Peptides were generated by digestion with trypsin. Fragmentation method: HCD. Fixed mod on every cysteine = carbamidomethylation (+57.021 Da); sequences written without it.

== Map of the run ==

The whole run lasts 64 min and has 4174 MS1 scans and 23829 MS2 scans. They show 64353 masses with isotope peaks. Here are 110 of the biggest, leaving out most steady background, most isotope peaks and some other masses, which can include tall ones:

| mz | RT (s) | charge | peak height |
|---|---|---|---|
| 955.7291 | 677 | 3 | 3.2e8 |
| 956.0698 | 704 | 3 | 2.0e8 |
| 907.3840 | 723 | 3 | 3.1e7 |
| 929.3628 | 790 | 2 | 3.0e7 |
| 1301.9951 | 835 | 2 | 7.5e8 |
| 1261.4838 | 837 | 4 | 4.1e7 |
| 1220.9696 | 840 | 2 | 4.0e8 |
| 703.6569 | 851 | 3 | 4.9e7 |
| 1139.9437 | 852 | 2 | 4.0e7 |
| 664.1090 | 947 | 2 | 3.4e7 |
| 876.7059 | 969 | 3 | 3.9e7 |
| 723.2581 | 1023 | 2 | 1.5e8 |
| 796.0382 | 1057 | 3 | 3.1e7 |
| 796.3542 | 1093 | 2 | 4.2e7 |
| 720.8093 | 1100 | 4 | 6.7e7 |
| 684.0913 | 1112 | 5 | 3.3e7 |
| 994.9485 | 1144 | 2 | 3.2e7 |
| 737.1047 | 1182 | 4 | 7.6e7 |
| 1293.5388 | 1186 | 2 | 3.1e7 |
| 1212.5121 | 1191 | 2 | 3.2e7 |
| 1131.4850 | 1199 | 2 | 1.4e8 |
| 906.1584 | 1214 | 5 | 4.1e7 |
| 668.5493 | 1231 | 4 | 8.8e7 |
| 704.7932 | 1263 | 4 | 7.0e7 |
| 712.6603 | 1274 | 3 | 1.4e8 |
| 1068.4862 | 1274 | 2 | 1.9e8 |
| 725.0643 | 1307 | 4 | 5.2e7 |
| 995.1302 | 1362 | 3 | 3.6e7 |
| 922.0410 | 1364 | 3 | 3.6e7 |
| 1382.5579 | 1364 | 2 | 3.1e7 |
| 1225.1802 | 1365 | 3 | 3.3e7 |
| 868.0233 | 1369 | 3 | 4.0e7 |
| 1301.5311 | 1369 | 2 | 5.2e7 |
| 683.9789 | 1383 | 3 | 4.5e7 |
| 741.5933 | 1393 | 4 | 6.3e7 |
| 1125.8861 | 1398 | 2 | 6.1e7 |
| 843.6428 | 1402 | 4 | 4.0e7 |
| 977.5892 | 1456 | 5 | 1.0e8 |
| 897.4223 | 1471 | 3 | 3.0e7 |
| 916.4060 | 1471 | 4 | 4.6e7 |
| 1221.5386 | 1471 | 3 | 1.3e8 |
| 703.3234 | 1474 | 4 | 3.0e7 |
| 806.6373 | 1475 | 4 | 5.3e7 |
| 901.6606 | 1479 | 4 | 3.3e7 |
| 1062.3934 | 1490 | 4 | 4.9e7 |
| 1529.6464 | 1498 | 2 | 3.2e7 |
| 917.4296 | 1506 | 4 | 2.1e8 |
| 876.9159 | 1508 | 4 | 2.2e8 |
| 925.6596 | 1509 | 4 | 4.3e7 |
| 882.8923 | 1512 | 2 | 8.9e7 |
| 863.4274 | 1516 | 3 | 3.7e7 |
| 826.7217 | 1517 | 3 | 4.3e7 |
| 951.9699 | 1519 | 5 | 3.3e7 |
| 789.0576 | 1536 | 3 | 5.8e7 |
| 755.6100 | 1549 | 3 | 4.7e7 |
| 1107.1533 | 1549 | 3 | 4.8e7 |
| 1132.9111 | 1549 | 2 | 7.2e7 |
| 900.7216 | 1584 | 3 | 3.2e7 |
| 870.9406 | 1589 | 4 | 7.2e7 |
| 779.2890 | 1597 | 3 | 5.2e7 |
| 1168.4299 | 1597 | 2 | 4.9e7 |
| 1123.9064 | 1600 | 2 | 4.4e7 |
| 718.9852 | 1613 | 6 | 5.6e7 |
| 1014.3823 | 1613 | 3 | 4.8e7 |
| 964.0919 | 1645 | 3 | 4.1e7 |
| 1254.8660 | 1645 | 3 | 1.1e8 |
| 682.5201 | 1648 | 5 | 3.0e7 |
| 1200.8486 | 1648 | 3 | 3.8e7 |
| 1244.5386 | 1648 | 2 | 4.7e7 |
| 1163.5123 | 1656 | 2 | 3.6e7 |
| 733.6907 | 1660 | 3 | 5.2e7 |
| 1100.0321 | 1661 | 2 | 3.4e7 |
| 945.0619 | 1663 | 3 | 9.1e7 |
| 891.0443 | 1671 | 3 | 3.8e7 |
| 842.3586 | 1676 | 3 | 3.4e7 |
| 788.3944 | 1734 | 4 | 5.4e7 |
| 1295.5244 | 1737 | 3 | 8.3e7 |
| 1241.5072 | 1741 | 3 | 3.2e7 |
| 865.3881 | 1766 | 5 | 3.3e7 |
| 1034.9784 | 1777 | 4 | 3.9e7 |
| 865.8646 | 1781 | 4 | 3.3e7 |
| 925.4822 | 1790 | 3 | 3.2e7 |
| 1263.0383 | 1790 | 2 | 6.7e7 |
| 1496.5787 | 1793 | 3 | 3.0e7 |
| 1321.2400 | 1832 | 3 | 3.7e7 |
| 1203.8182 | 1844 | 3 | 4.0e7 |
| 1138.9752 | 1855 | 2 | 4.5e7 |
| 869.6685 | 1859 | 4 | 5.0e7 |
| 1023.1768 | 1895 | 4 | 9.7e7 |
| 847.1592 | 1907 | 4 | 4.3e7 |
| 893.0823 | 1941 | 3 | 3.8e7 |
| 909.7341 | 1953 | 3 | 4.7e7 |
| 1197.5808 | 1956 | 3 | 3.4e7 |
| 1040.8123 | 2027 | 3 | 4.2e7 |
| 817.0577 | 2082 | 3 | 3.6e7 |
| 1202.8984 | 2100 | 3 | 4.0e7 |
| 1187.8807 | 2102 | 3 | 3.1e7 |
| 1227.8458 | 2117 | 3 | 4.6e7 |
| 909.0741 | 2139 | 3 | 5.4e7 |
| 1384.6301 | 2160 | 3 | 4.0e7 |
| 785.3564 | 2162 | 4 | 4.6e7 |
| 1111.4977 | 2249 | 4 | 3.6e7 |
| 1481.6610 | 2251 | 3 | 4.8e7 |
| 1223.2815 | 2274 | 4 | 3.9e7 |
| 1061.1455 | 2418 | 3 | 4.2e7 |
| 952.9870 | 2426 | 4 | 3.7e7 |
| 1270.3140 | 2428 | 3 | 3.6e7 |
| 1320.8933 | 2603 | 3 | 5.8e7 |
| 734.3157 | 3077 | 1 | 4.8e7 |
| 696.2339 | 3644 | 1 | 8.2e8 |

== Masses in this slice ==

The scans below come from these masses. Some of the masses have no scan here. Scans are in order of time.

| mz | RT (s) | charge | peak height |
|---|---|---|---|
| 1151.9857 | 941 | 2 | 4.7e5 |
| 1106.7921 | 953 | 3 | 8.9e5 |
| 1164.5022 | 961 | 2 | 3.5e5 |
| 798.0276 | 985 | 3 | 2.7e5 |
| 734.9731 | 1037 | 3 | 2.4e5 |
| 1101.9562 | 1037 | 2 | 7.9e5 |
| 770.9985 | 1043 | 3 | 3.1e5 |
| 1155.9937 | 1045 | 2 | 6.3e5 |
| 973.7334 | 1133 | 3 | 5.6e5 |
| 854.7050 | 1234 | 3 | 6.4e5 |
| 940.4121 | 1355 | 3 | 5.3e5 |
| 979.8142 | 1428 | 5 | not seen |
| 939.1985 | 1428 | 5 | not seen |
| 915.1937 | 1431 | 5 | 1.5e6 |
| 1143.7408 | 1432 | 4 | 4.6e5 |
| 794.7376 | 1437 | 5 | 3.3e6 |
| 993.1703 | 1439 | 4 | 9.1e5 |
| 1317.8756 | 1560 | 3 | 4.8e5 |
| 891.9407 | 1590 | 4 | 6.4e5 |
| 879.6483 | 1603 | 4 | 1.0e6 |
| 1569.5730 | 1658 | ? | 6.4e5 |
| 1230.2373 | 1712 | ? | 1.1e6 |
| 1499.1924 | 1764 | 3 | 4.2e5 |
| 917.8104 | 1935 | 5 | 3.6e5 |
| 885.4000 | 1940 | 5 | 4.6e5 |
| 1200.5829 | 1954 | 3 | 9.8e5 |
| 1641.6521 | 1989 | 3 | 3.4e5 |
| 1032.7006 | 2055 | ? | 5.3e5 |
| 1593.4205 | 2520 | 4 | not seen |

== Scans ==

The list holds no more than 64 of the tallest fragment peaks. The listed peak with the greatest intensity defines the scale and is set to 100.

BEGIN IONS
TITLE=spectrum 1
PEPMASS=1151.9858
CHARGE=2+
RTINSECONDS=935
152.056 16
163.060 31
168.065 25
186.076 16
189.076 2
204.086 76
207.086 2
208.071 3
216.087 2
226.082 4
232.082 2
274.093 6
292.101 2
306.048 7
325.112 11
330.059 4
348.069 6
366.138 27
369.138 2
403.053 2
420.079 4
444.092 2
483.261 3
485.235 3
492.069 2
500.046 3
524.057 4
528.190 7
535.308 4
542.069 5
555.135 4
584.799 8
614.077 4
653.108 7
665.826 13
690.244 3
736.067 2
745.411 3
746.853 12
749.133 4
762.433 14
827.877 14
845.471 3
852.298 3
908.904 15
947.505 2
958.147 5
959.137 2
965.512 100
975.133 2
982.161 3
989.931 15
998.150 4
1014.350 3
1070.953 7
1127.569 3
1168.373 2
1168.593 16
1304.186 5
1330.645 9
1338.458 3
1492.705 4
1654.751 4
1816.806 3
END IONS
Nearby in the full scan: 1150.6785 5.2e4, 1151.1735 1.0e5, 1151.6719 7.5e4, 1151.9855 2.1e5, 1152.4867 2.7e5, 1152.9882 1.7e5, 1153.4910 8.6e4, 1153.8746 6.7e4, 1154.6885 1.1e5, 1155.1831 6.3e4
Assignments: none made
Candidate peptides: unidentified

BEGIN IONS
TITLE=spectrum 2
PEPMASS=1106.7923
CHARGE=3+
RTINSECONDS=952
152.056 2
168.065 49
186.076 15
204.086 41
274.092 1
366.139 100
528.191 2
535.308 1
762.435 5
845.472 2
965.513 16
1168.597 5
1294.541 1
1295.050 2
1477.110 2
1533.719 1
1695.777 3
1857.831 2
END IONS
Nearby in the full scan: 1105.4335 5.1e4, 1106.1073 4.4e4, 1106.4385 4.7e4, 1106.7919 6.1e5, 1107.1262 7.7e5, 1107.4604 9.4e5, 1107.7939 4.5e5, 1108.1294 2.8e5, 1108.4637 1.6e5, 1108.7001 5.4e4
Assignments: none made
Candidate peptides: no confident match

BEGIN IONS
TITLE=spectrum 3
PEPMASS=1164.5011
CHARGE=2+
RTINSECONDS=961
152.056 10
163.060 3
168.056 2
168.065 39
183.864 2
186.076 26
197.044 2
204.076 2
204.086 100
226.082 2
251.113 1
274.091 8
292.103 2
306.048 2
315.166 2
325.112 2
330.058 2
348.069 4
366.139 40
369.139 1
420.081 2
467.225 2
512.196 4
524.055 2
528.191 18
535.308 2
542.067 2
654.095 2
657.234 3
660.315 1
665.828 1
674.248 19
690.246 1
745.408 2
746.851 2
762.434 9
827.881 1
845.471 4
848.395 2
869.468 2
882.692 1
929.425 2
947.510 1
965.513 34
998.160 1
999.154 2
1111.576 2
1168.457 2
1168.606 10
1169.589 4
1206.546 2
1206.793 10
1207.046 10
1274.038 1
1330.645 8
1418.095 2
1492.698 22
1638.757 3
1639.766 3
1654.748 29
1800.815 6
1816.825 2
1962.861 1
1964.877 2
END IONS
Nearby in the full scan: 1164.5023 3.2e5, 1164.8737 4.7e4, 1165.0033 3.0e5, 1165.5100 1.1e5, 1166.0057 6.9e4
Assignments:
204.086	ox HexNAc
366.139	ox HexHexNAc
168.065	ox HexNAc-2H2O
965.513	Y1
1654.748	Y5
186.076	ox HexNAc-H2O
1492.698	Y4
528.191	ox Hex2HexNAc
1168.606	Y2
762.434	Y0
1330.645	Y3
512.196	ox HexHexNAcFuc
535.308	y5
315.166	b3
1111.576	Y1+Fuc
746.851	Y4^2
827.881	Y5^2
665.828	Y3^2
Candidate peptides:
1. LNSSTIK carrying about 1566 Da of N-glycan of unsettled composition (0.90)

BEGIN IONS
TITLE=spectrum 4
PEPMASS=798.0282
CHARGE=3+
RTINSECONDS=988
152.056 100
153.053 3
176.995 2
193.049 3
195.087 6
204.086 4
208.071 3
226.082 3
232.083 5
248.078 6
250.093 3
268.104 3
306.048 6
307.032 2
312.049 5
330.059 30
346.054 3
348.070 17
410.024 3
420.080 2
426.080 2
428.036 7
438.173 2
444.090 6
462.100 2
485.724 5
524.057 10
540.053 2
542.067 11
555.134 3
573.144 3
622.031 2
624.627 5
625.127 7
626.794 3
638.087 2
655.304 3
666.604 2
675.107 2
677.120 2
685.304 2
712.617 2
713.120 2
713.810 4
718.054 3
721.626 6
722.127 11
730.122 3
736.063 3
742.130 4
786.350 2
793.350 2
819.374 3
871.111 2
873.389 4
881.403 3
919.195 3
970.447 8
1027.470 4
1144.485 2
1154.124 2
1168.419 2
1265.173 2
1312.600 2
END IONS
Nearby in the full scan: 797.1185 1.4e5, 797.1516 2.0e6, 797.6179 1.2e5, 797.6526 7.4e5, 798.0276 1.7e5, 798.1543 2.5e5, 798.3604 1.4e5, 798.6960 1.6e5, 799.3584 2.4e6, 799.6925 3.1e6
Assignments:
195.087	b2
881.403	y7
438.173	b4
1312.600	y12
Candidate peptides:
1. GHQDPSQATGTTGSSVSCTEEKK (0.60)

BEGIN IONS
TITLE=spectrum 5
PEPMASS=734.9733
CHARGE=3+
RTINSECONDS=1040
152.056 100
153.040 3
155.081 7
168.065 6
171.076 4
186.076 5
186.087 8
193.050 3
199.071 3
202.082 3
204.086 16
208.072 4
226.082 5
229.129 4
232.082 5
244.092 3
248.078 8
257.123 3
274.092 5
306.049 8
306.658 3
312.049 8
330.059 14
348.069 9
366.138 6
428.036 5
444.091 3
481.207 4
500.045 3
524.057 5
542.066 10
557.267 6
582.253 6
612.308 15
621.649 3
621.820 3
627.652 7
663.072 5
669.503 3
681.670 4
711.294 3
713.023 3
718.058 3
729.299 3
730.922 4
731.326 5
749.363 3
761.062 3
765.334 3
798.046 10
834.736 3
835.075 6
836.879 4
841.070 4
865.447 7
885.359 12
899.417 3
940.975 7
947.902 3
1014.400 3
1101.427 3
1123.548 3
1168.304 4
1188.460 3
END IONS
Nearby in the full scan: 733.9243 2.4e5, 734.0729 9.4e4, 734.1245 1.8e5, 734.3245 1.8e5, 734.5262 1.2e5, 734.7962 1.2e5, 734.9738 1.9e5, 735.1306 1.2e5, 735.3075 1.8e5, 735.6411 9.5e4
Assignments:
885.359	y8
582.253	y5
557.267	b5
481.207	y4
711.294	y6
202.082	b2
1101.427	y10
1014.400	y9
729.299	parent-NH3^3
1188.460	y11
Candidate peptides:
1. NSNQLGGNTESSESSETCSSK (0.90)

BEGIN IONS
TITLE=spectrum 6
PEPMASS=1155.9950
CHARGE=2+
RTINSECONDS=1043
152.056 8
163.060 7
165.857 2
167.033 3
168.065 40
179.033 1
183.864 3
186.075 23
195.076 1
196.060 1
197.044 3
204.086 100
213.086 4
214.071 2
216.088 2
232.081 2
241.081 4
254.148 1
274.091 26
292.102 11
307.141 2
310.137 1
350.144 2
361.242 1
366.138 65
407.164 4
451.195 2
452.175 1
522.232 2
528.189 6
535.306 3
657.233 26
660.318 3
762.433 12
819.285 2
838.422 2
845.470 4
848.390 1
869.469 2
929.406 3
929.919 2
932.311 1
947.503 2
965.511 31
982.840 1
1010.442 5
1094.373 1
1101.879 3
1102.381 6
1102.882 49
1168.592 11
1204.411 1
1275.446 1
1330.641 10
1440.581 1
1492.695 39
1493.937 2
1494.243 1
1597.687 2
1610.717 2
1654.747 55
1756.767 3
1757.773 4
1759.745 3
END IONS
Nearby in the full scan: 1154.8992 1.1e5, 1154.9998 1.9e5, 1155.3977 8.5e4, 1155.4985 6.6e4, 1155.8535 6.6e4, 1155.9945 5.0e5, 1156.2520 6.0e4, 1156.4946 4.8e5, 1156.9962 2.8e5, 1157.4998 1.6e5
Assignments:
204.086	ox HexNAc
366.138	ox HexHexNAc
1654.747	Y5
168.065	ox HexNAc-2H2O
1492.695	Y4
965.511	Y1
274.091	ox NeuAc-H2O
657.233	ox HexHexNAcNeuAc
186.075	ox HexNAc-H2O
762.433	Y0
1168.592	Y2
292.102	ox NeuAc
1330.641	Y3
528.189	ox Hex2HexNAc
535.306	y5
361.242	y3
Candidate peptides:
1. LN[+1548.5448]SSTIK (0.90)

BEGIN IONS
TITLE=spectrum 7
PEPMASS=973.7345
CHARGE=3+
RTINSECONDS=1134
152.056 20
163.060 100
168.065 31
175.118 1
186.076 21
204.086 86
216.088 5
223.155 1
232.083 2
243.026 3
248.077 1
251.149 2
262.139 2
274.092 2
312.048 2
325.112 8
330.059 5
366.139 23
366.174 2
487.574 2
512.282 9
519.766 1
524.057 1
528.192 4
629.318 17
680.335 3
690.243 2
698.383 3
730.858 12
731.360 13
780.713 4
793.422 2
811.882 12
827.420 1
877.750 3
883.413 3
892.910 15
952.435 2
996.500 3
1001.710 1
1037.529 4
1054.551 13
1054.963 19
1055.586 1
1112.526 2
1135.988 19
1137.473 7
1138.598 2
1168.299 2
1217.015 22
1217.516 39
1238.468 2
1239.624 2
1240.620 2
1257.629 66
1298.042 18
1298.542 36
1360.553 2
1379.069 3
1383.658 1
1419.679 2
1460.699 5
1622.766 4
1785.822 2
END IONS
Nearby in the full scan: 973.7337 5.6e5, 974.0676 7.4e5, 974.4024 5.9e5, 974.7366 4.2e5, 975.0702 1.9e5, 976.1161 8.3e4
Assignments:
204.086	ox HexNAc
1257.629	Y1
168.065	ox HexNAc-2H2O
366.139	ox HexHexNAc
186.076	ox HexNAc-H2O
629.318	Y1^2
892.910	Y4^2
731.360	Y2^2 iso1
1054.551	Y0
811.882	Y3^2
730.858	Y2^2
512.282	y4
1460.699	Y2
1622.766	Y3
528.192	ox Hex2HexNAc
680.335	b6
251.149	HL internal
487.574	Y2^3
262.139	y2
793.422	b7
223.155	HL-CO internal
Candidate peptides:
1. IVN[+1864.6342]ESHLDK (0.90)

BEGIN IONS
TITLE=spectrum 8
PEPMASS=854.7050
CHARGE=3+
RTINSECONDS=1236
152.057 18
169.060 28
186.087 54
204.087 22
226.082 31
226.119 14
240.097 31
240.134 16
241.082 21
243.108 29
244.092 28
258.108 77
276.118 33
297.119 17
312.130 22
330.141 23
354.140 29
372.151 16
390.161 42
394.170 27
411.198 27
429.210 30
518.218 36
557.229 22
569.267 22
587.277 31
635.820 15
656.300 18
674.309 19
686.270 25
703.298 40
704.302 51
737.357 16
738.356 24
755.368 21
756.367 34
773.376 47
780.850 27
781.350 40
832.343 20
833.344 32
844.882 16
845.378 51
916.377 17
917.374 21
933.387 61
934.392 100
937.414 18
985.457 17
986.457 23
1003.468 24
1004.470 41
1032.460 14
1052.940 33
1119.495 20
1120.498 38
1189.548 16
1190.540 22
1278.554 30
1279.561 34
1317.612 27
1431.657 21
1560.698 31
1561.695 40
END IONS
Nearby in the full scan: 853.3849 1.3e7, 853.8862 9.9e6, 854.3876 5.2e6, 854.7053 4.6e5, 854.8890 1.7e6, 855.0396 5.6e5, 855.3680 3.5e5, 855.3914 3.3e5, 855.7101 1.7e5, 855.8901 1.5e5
Assignments:
258.108	b2
1004.470	y9
1052.940	y19^2
240.097	b2-H2O
986.457	y9-H2O
241.082	b2-NH3
1119.495	y10
937.414	y17^2
Candidate peptides:
1. EQSICAAEEQPAEDGQGETNKN[+0.9840]R (0.35)
2. EQSICAAEEQPAEDGQGETN[+0.9840]KNR (0.20)

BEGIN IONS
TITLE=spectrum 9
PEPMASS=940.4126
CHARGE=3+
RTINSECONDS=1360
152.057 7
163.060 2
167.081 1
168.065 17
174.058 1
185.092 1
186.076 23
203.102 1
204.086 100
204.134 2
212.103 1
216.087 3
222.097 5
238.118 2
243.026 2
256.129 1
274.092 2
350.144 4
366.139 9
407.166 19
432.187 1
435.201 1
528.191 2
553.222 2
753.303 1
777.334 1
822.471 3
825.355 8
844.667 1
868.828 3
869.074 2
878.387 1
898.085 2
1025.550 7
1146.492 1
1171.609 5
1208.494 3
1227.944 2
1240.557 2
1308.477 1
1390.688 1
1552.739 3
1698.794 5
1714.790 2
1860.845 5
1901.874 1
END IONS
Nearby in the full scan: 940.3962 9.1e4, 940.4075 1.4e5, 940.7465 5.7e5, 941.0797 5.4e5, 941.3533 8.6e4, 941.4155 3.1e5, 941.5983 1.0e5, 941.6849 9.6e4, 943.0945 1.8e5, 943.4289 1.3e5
Assignments: none made
Candidate peptides: unidentified

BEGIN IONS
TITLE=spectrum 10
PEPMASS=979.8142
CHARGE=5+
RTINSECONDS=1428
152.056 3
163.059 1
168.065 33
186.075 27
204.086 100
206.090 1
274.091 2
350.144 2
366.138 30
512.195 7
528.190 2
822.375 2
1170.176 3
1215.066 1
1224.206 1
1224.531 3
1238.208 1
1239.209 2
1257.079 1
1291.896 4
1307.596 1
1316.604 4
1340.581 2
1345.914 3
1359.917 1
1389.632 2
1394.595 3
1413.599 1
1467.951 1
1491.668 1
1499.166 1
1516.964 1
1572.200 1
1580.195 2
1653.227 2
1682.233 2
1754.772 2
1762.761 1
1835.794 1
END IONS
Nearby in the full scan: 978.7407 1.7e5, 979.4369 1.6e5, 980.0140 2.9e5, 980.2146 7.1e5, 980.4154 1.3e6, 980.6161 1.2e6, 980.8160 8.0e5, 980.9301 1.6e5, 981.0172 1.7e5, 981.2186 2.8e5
Assignments: none made
Candidate peptides: unidentified

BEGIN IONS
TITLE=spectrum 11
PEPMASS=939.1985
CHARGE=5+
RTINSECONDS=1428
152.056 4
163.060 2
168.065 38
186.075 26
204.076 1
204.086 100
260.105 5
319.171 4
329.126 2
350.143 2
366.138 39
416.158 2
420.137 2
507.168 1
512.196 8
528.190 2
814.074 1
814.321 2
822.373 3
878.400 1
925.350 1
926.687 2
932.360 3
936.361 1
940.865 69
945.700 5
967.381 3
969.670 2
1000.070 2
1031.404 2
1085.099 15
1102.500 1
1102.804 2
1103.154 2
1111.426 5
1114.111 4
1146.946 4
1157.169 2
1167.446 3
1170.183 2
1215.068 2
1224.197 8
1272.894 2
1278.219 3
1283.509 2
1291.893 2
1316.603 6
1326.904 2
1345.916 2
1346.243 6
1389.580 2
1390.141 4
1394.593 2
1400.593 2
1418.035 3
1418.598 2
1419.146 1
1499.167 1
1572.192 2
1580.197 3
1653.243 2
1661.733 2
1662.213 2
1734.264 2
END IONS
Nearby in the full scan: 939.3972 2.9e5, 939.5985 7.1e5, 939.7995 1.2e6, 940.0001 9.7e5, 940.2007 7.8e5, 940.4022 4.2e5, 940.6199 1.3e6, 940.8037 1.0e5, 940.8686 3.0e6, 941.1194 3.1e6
Assignments: none made
Candidate peptides: no peptide assigned

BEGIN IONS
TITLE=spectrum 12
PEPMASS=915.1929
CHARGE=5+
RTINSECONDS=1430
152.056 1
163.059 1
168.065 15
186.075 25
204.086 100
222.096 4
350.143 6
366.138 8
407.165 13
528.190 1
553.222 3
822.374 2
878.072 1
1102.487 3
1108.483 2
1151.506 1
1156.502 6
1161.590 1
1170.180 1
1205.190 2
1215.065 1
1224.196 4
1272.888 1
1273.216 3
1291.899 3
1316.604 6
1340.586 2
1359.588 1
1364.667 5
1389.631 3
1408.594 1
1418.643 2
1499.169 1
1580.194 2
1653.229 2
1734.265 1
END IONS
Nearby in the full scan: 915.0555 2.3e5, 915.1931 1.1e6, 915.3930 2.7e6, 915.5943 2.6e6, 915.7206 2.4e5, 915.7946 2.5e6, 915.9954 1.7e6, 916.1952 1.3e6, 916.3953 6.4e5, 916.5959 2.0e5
Assignments: none made
Candidate peptides: no reliable match

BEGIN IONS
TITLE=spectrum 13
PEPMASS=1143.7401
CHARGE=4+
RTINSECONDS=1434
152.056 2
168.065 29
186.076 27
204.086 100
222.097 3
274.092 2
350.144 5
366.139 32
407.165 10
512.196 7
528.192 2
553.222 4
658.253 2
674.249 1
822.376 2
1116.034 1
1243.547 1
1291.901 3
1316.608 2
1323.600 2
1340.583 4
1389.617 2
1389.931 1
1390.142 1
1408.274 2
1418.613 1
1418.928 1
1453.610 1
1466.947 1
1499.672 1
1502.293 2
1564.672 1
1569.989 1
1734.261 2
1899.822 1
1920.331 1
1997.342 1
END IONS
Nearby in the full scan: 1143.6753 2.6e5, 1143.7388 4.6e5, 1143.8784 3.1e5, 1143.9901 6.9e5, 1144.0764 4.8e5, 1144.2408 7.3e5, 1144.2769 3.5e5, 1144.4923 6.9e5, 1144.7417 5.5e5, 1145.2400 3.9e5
Assignments: none made
Candidate peptides: unknown

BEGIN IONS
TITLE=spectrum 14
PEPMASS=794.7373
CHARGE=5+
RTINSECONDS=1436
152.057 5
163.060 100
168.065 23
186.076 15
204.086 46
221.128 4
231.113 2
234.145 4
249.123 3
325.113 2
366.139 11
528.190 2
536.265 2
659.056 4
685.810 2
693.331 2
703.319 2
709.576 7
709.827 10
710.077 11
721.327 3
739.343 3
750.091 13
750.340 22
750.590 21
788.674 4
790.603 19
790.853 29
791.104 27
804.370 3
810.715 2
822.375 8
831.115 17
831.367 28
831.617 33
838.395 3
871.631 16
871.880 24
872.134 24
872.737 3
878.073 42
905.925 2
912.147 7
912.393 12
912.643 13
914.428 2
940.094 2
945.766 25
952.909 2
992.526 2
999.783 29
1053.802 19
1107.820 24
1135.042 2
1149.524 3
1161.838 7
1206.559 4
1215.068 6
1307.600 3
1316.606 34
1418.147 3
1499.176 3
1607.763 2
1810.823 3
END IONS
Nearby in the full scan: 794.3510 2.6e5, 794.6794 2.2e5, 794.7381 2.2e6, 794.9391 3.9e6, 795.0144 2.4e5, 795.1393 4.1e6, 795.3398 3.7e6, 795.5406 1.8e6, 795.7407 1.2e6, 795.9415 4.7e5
Assignments:
204.086	ox HexNAc
878.073	Y1^3
1316.606	Y1^2
831.617	Y5^4 iso2
790.853	Y4^4 iso1
999.783	Y3^3
831.367	Y5^4 iso1
791.104	Y4^4 iso2
945.766	Y2^3
1107.820	Y5^3
168.065	ox HexNAc-2H2O
750.340	Y3^4 iso1
750.590	Y3^4 iso2
1053.802	Y4^3
790.603	Y4^4
831.115	Y5^4
186.076	ox HexNAc-H2O
750.091	Y3^4
710.077	Y2^4 iso2
366.139	ox HexHexNAc
709.827	Y2^4 iso1
822.375	b7
709.576	Y2^4
1215.068	Y0^2
221.128	a2
721.327	b6
804.370	y14^2
1499.176	Y3^2
1418.147	Y2^2
1307.600	y11-NH3
249.123	b2
914.428	y16-H2O^2
231.113	b2-H2O
703.319	b6-H2O
528.190	ox Hex2HexNAc
685.810	b12^2
1607.763	y14
693.331	a6
536.265	y5
Candidate peptides:
1. FTFTSHTPGEHQICLHSN[+1540.5285]STK (0.90)

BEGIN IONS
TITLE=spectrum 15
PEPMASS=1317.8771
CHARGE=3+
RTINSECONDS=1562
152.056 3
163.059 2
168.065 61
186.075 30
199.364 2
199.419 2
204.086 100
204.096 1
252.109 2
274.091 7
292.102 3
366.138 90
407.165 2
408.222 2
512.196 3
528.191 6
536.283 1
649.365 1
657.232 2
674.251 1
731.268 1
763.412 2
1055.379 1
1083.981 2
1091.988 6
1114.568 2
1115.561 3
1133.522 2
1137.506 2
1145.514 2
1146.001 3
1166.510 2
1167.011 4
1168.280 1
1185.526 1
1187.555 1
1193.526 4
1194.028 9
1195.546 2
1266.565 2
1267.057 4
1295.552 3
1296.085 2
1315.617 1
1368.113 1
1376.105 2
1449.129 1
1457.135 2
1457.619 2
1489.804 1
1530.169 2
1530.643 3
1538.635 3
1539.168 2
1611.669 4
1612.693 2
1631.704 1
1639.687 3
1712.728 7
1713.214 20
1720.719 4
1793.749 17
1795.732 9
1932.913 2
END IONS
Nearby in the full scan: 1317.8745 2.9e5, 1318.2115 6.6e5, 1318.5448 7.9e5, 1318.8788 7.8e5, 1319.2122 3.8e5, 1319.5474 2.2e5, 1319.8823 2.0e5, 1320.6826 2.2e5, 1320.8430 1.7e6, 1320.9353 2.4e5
Assignments:
204.086	ox HexNAc
366.138	ox HexHexNAc
168.065	ox HexNAc-2H2O
186.075	ox HexNAc-H2O
1194.028	Y1^2 iso1
1091.988	Y0^2
528.191	ox Hex2HexNAc
1193.526	Y1^2
1267.057	Y1+Fuc^2 iso1
512.196	ox HexHexNAcFuc
252.109	b2
408.222	y4
1266.565	Y1+Fuc^2
1457.135	Y4^2
1376.105	Y3^2
763.412	y7
1315.617	y11
1187.555	y10
1368.113	Y2+Fuc^2
536.283	y5
649.365	y6
Candidate peptides:
1. NHTCNLQQTCYNLQGGFK carrying about 1769 Da of N-glycan of unsettled composition (0.90)

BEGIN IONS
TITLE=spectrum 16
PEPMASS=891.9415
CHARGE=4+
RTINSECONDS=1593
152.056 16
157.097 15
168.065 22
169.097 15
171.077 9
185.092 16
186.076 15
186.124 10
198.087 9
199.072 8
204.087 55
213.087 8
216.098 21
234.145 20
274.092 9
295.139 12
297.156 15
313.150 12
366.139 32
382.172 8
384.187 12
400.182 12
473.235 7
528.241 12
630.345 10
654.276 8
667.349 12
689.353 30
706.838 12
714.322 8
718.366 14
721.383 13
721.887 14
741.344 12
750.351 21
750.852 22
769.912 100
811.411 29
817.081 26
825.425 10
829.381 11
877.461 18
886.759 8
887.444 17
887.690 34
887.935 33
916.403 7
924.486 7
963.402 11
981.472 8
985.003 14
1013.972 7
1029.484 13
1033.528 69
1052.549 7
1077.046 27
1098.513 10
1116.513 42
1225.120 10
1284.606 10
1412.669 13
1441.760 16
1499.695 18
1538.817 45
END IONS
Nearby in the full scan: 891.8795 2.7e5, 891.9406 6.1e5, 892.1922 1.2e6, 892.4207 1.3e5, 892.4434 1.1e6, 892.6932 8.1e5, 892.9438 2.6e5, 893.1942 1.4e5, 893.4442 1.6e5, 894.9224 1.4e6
Assignments:
769.912	y15^2
1033.528	y20^2
1538.817	y15
1116.513	b11
887.690	parent-NH3^4
887.935	parent-NH3^4 iso1
689.353	y20^3
1077.046	y21^2
817.081	y24^3
750.852	b15^2 iso1
216.098	QS internal
750.351	b15^2
234.145	y2
877.461	y17^2
1499.695	b15
887.444	parent-H2O^4
1441.760	y14
185.092	SP internal
297.156	PAQ internal
169.097	PA internal
157.097	SP-CO internal
718.366	y21^3
721.887	y14^2 iso1
985.003	y19^2
721.383	y14^2
1412.669	b14
1029.484	b10
741.344	b15-H2O^2
400.182	QSPS internal
295.139	QSP-H2O internal
528.241	PSQSQ internal
384.187	SPAQ internal
313.150	QSP internal
706.838	b14^2
1225.120	y24^2
630.345	y6
1098.513	b11-H2O
825.425	y16-NH3^2
1284.606	b13
198.087	QS-H2O internal
213.087	PD internal
1013.972	b20^2
916.403	b9
473.235	b4
Candidate peptides:
1. TKDQPDGSSLSPAQSPSQSQPPAASSLREPGLESK (0.90)

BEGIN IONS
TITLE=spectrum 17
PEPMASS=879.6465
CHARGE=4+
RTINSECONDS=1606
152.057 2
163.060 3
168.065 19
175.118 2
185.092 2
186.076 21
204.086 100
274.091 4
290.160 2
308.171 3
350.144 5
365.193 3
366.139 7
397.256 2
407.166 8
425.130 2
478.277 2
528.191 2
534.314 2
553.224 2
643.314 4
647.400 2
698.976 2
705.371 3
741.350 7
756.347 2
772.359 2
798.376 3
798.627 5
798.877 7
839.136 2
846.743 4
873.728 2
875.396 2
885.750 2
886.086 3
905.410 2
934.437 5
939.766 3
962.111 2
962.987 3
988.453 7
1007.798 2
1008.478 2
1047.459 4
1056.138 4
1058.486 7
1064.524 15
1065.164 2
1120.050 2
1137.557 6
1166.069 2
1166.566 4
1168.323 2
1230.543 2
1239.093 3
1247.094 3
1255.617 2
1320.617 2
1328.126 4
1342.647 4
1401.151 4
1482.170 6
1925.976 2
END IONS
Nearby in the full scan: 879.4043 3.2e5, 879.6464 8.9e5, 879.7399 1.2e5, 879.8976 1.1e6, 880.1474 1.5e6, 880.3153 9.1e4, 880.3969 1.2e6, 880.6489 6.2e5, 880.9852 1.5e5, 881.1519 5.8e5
Assignments:
204.086	ox HexNAc
186.076	ox HexNAc-H2O
168.065	ox HexNAc-2H2O
1064.524	Y1^2
366.139	ox HexHexNAc
1137.557	Y1+Fuc^2
1342.647	y11
1166.566	Y2^2 iso1
1328.126	Y4^2
1247.094	Y3^2
1239.093	Y2+Fuc^2
886.086	Y4^3 iso1
962.987	Y0^2
939.766	Y5^3
528.191	ox Hex2HexNAc
756.347	b13-NH3^2
397.256	y3
1255.617	y10
647.400	y5
1166.069	Y2^2
885.750	Y4^3
534.314	y4
Candidate peptides:
1. LQNNISYQMADIHHLK carrying about 1591 Da of N-glycan of unsettled composition (0.90)

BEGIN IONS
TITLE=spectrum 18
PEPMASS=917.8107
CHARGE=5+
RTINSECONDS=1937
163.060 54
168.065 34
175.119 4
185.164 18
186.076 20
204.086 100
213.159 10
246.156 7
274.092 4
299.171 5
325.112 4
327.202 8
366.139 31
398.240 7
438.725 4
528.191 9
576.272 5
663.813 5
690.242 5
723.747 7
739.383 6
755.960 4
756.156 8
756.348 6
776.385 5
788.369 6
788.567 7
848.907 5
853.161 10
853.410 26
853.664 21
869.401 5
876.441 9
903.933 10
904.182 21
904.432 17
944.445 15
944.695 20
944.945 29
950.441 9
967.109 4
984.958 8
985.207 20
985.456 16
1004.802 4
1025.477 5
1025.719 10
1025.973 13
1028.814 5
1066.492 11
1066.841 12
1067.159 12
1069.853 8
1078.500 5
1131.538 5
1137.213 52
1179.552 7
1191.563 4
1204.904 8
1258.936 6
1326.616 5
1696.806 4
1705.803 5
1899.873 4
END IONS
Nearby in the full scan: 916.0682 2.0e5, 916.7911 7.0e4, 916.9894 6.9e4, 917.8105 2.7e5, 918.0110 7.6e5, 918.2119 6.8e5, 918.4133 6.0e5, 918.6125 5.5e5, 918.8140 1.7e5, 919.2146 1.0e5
Assignments:
204.086	ox HexNAc
1137.213	Y1^3
168.065	ox HexNAc-2H2O
366.139	ox HexHexNAc
944.945	Y3^4 iso2
853.410	Y1^4 iso1
853.664	Y1^4 iso2
904.182	Y2^4 iso1
944.695	Y3^4 iso1
186.076	ox HexNAc-H2O
985.207	Y4^4 iso1
185.164	a2
904.432	Y2^4 iso2
985.456	Y4^4 iso2
944.445	Y3^4
1025.973	Y5^4 iso2
853.161	Y1^4
903.933	Y2^4
213.159	b2
1025.719	Y5^4 iso1
876.441	y8
528.191	ox Hex2HexNAc
984.958	Y4^4
1204.904	Y2^3
327.202	b3
246.156	y2
398.240	b4
1179.552	y11
739.383	y7
299.171	LNA internal
1025.477	Y5^4
1326.616	y12
869.401	y15^2
1078.500	y10
663.813	y12^2
175.119	y1
438.725	y8^2
Candidate peptides:
1. VLNAIEDNGLKN[+1378.4757]STFTYFTSDHGGHLEAR (0.90)

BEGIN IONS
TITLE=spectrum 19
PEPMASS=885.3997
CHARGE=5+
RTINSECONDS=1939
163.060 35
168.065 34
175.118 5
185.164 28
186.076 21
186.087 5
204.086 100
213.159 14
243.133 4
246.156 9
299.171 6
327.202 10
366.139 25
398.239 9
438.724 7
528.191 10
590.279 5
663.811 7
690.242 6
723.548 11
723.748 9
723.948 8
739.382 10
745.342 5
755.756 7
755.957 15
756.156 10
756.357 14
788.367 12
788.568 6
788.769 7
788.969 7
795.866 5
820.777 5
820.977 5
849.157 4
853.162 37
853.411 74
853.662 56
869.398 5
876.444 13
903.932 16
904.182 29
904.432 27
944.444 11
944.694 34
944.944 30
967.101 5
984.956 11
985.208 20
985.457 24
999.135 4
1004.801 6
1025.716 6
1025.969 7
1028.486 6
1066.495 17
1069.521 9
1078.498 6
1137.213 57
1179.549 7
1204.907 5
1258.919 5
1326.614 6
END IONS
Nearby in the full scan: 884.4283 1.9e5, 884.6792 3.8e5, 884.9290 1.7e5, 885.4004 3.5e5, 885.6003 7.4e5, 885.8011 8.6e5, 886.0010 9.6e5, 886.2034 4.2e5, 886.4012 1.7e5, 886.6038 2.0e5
Assignments:
204.086	ox HexNAc
853.411	Y1^4 iso1
1137.213	Y1^3
853.662	Y1^4 iso2
853.162	Y1^4
944.694	Y3^4 iso1
168.065	ox HexNAc-2H2O
944.944	Y3^4 iso2
904.182	Y2^4 iso1
185.164	a2
904.432	Y2^4 iso2
366.139	ox HexHexNAc
985.457	Y4^4 iso2
186.076	ox HexNAc-H2O
985.208	Y4^4 iso1
903.932	Y2^4
755.957	Y3^5 iso1
213.159	b2
756.357	Y3^5 iso3
876.444	y8
984.956	Y4^4
944.444	Y3^4
756.156	Y3^5 iso2
739.382	y7
528.191	ox Hex2HexNAc
327.202	b3
246.156	y2
398.239	b4
1069.521	Y0^3
438.724	y8^2
755.756	Y3^5
663.811	y12^2
1179.549	y11
299.171	LNA internal
1326.614	y12
1078.498	y10
1258.919	Y3^3
175.118	y1
745.342	y13^2
795.866	y14^2
186.087	NA internal
1204.907	Y2^3
869.398	y15^2
590.279	y11^2
243.133	IE internal
Candidate peptides:
1. VLNAIEDNGLKN[+1216.4229]STFTYFTSDHGGHLEAR (0.90)

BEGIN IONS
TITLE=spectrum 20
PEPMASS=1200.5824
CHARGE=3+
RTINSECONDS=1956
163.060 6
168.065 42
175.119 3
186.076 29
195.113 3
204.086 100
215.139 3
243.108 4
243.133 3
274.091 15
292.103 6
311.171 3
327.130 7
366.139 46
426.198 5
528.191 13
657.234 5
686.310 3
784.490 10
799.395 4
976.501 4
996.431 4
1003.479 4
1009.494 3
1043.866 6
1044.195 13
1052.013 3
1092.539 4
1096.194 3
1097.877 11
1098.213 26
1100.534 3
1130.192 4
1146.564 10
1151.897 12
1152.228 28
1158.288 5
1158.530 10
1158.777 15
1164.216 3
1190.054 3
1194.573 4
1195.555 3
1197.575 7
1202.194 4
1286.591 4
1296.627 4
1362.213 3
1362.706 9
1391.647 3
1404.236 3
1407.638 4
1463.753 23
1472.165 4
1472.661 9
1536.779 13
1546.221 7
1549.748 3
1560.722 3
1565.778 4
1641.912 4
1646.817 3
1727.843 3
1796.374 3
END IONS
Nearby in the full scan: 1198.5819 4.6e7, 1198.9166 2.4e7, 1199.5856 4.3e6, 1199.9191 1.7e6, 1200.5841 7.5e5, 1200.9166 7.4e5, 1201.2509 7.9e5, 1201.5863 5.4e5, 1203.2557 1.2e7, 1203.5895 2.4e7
Assignments: none made
Candidate peptides: none found

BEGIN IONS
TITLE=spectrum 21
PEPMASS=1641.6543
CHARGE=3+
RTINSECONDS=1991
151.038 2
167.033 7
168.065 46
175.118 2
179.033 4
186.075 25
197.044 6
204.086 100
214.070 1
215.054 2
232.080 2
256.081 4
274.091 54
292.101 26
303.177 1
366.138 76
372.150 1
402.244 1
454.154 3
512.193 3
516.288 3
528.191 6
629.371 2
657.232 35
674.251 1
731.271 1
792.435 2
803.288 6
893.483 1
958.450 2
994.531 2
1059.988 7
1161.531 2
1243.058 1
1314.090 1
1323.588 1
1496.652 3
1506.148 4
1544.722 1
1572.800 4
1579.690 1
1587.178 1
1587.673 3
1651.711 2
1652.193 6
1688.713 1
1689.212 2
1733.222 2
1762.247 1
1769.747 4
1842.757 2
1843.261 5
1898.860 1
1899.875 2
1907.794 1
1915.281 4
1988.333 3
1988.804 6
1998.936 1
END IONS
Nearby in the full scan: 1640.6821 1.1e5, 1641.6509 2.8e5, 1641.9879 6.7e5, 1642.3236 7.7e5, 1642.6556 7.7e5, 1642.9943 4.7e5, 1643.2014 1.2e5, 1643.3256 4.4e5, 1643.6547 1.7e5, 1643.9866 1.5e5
Assignments:
204.086	ox HexNAc
366.138	ox HexHexNAc
274.091	ox NeuAc-H2O
168.065	ox HexNAc-2H2O
657.232	ox HexHexNAcNeuAc
292.101	ox NeuAc
186.075	ox HexNAc-H2O
1059.988	Y1^2
528.191	ox Hex2HexNAc
512.193	ox HexHexNAcFuc
1496.652	b12-H2O
516.288	y4
175.118	y1
629.371	y5
792.435	y6
958.450	Y0^2
994.531	y8
1161.531	Y2^2
1323.588	Y4^2
303.177	y2
402.244	y3
893.483	y7
372.150	b3
Candidate peptides:
1. QDQCIYN[+3007.0580]TTYLNVQR (0.90)

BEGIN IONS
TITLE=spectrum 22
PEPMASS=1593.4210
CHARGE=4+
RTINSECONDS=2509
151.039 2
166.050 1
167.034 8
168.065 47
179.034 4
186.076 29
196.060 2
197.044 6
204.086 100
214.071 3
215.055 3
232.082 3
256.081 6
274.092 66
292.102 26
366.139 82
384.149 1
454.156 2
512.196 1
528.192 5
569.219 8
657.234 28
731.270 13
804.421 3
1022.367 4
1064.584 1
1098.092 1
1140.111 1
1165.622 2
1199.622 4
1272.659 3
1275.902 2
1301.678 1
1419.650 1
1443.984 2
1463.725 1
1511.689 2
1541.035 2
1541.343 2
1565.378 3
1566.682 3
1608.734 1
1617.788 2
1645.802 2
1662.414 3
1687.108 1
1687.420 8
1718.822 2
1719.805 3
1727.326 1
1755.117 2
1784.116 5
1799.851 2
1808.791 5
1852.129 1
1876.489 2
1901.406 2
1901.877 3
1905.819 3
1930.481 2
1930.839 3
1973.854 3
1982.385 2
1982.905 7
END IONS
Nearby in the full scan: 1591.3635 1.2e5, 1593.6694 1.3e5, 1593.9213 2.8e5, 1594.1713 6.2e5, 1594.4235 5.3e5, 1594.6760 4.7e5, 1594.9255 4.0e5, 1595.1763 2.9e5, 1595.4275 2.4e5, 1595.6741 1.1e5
Assignments: none made
Candidate peptides: none found

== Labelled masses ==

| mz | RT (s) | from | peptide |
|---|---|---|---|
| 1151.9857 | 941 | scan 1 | no label |
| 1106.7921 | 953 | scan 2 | no label |
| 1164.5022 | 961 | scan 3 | LNSSTIK with an N-glycan of about 1566 Da, composition not settled |
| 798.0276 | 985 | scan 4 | GHQDPSQATGTTGSSVSCTEEKK (uncertain) |
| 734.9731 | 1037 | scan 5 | NSNQLGGNTESSESSETCSSK |
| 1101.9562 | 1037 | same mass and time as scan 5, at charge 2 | NSNQLGGNTESSESSETCSSK |
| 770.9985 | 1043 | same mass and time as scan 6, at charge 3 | LN[+1548.5448]SSTIK |
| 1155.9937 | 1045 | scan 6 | LN[+1548.5448]SSTIK |
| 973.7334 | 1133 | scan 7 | IVN[+1864.6342]ESHLDK |
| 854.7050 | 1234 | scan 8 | EQSICAAEEQPAEDGQGETNKN[+0.9840]R (only a guess) |
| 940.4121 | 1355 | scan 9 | no label |
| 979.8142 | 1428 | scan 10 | no label |
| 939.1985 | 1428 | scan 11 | no label |
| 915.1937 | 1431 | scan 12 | no label |
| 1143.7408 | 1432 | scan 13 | no label |
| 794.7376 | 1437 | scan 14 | FTFTSHTPGEHQICLHSN[+1540.5285]STK |
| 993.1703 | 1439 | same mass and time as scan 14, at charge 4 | FTFTSHTPGEHQICLHSN[+1540.5285]STK |
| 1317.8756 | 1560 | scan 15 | NHTCNLQQTCYNLQGGFK plus an N-glycan near 1769 Da; its composition is open |
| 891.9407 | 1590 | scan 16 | TKDQPDGSSLSPAQSPSQSQPPAASSLREPGLESK |
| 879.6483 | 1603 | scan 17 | LQNNISYQMADIHHLK carrying about 1591 Da of N-glycan of unsettled composition |
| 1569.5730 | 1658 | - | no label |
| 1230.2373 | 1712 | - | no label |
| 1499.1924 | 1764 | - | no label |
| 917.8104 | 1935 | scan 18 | VLNAIEDNGLKN[+1378.4757]STFTYFTSDHGGHLEAR |
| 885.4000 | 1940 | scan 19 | VLNAIEDNGLKN[+1216.4229]STFTYFTSDHGGHLEAR |
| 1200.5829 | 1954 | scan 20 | no label |
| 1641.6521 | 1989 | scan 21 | QDQCIYN[+3007.0580]TTYLNVQR |
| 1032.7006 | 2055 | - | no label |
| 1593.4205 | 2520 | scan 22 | no label |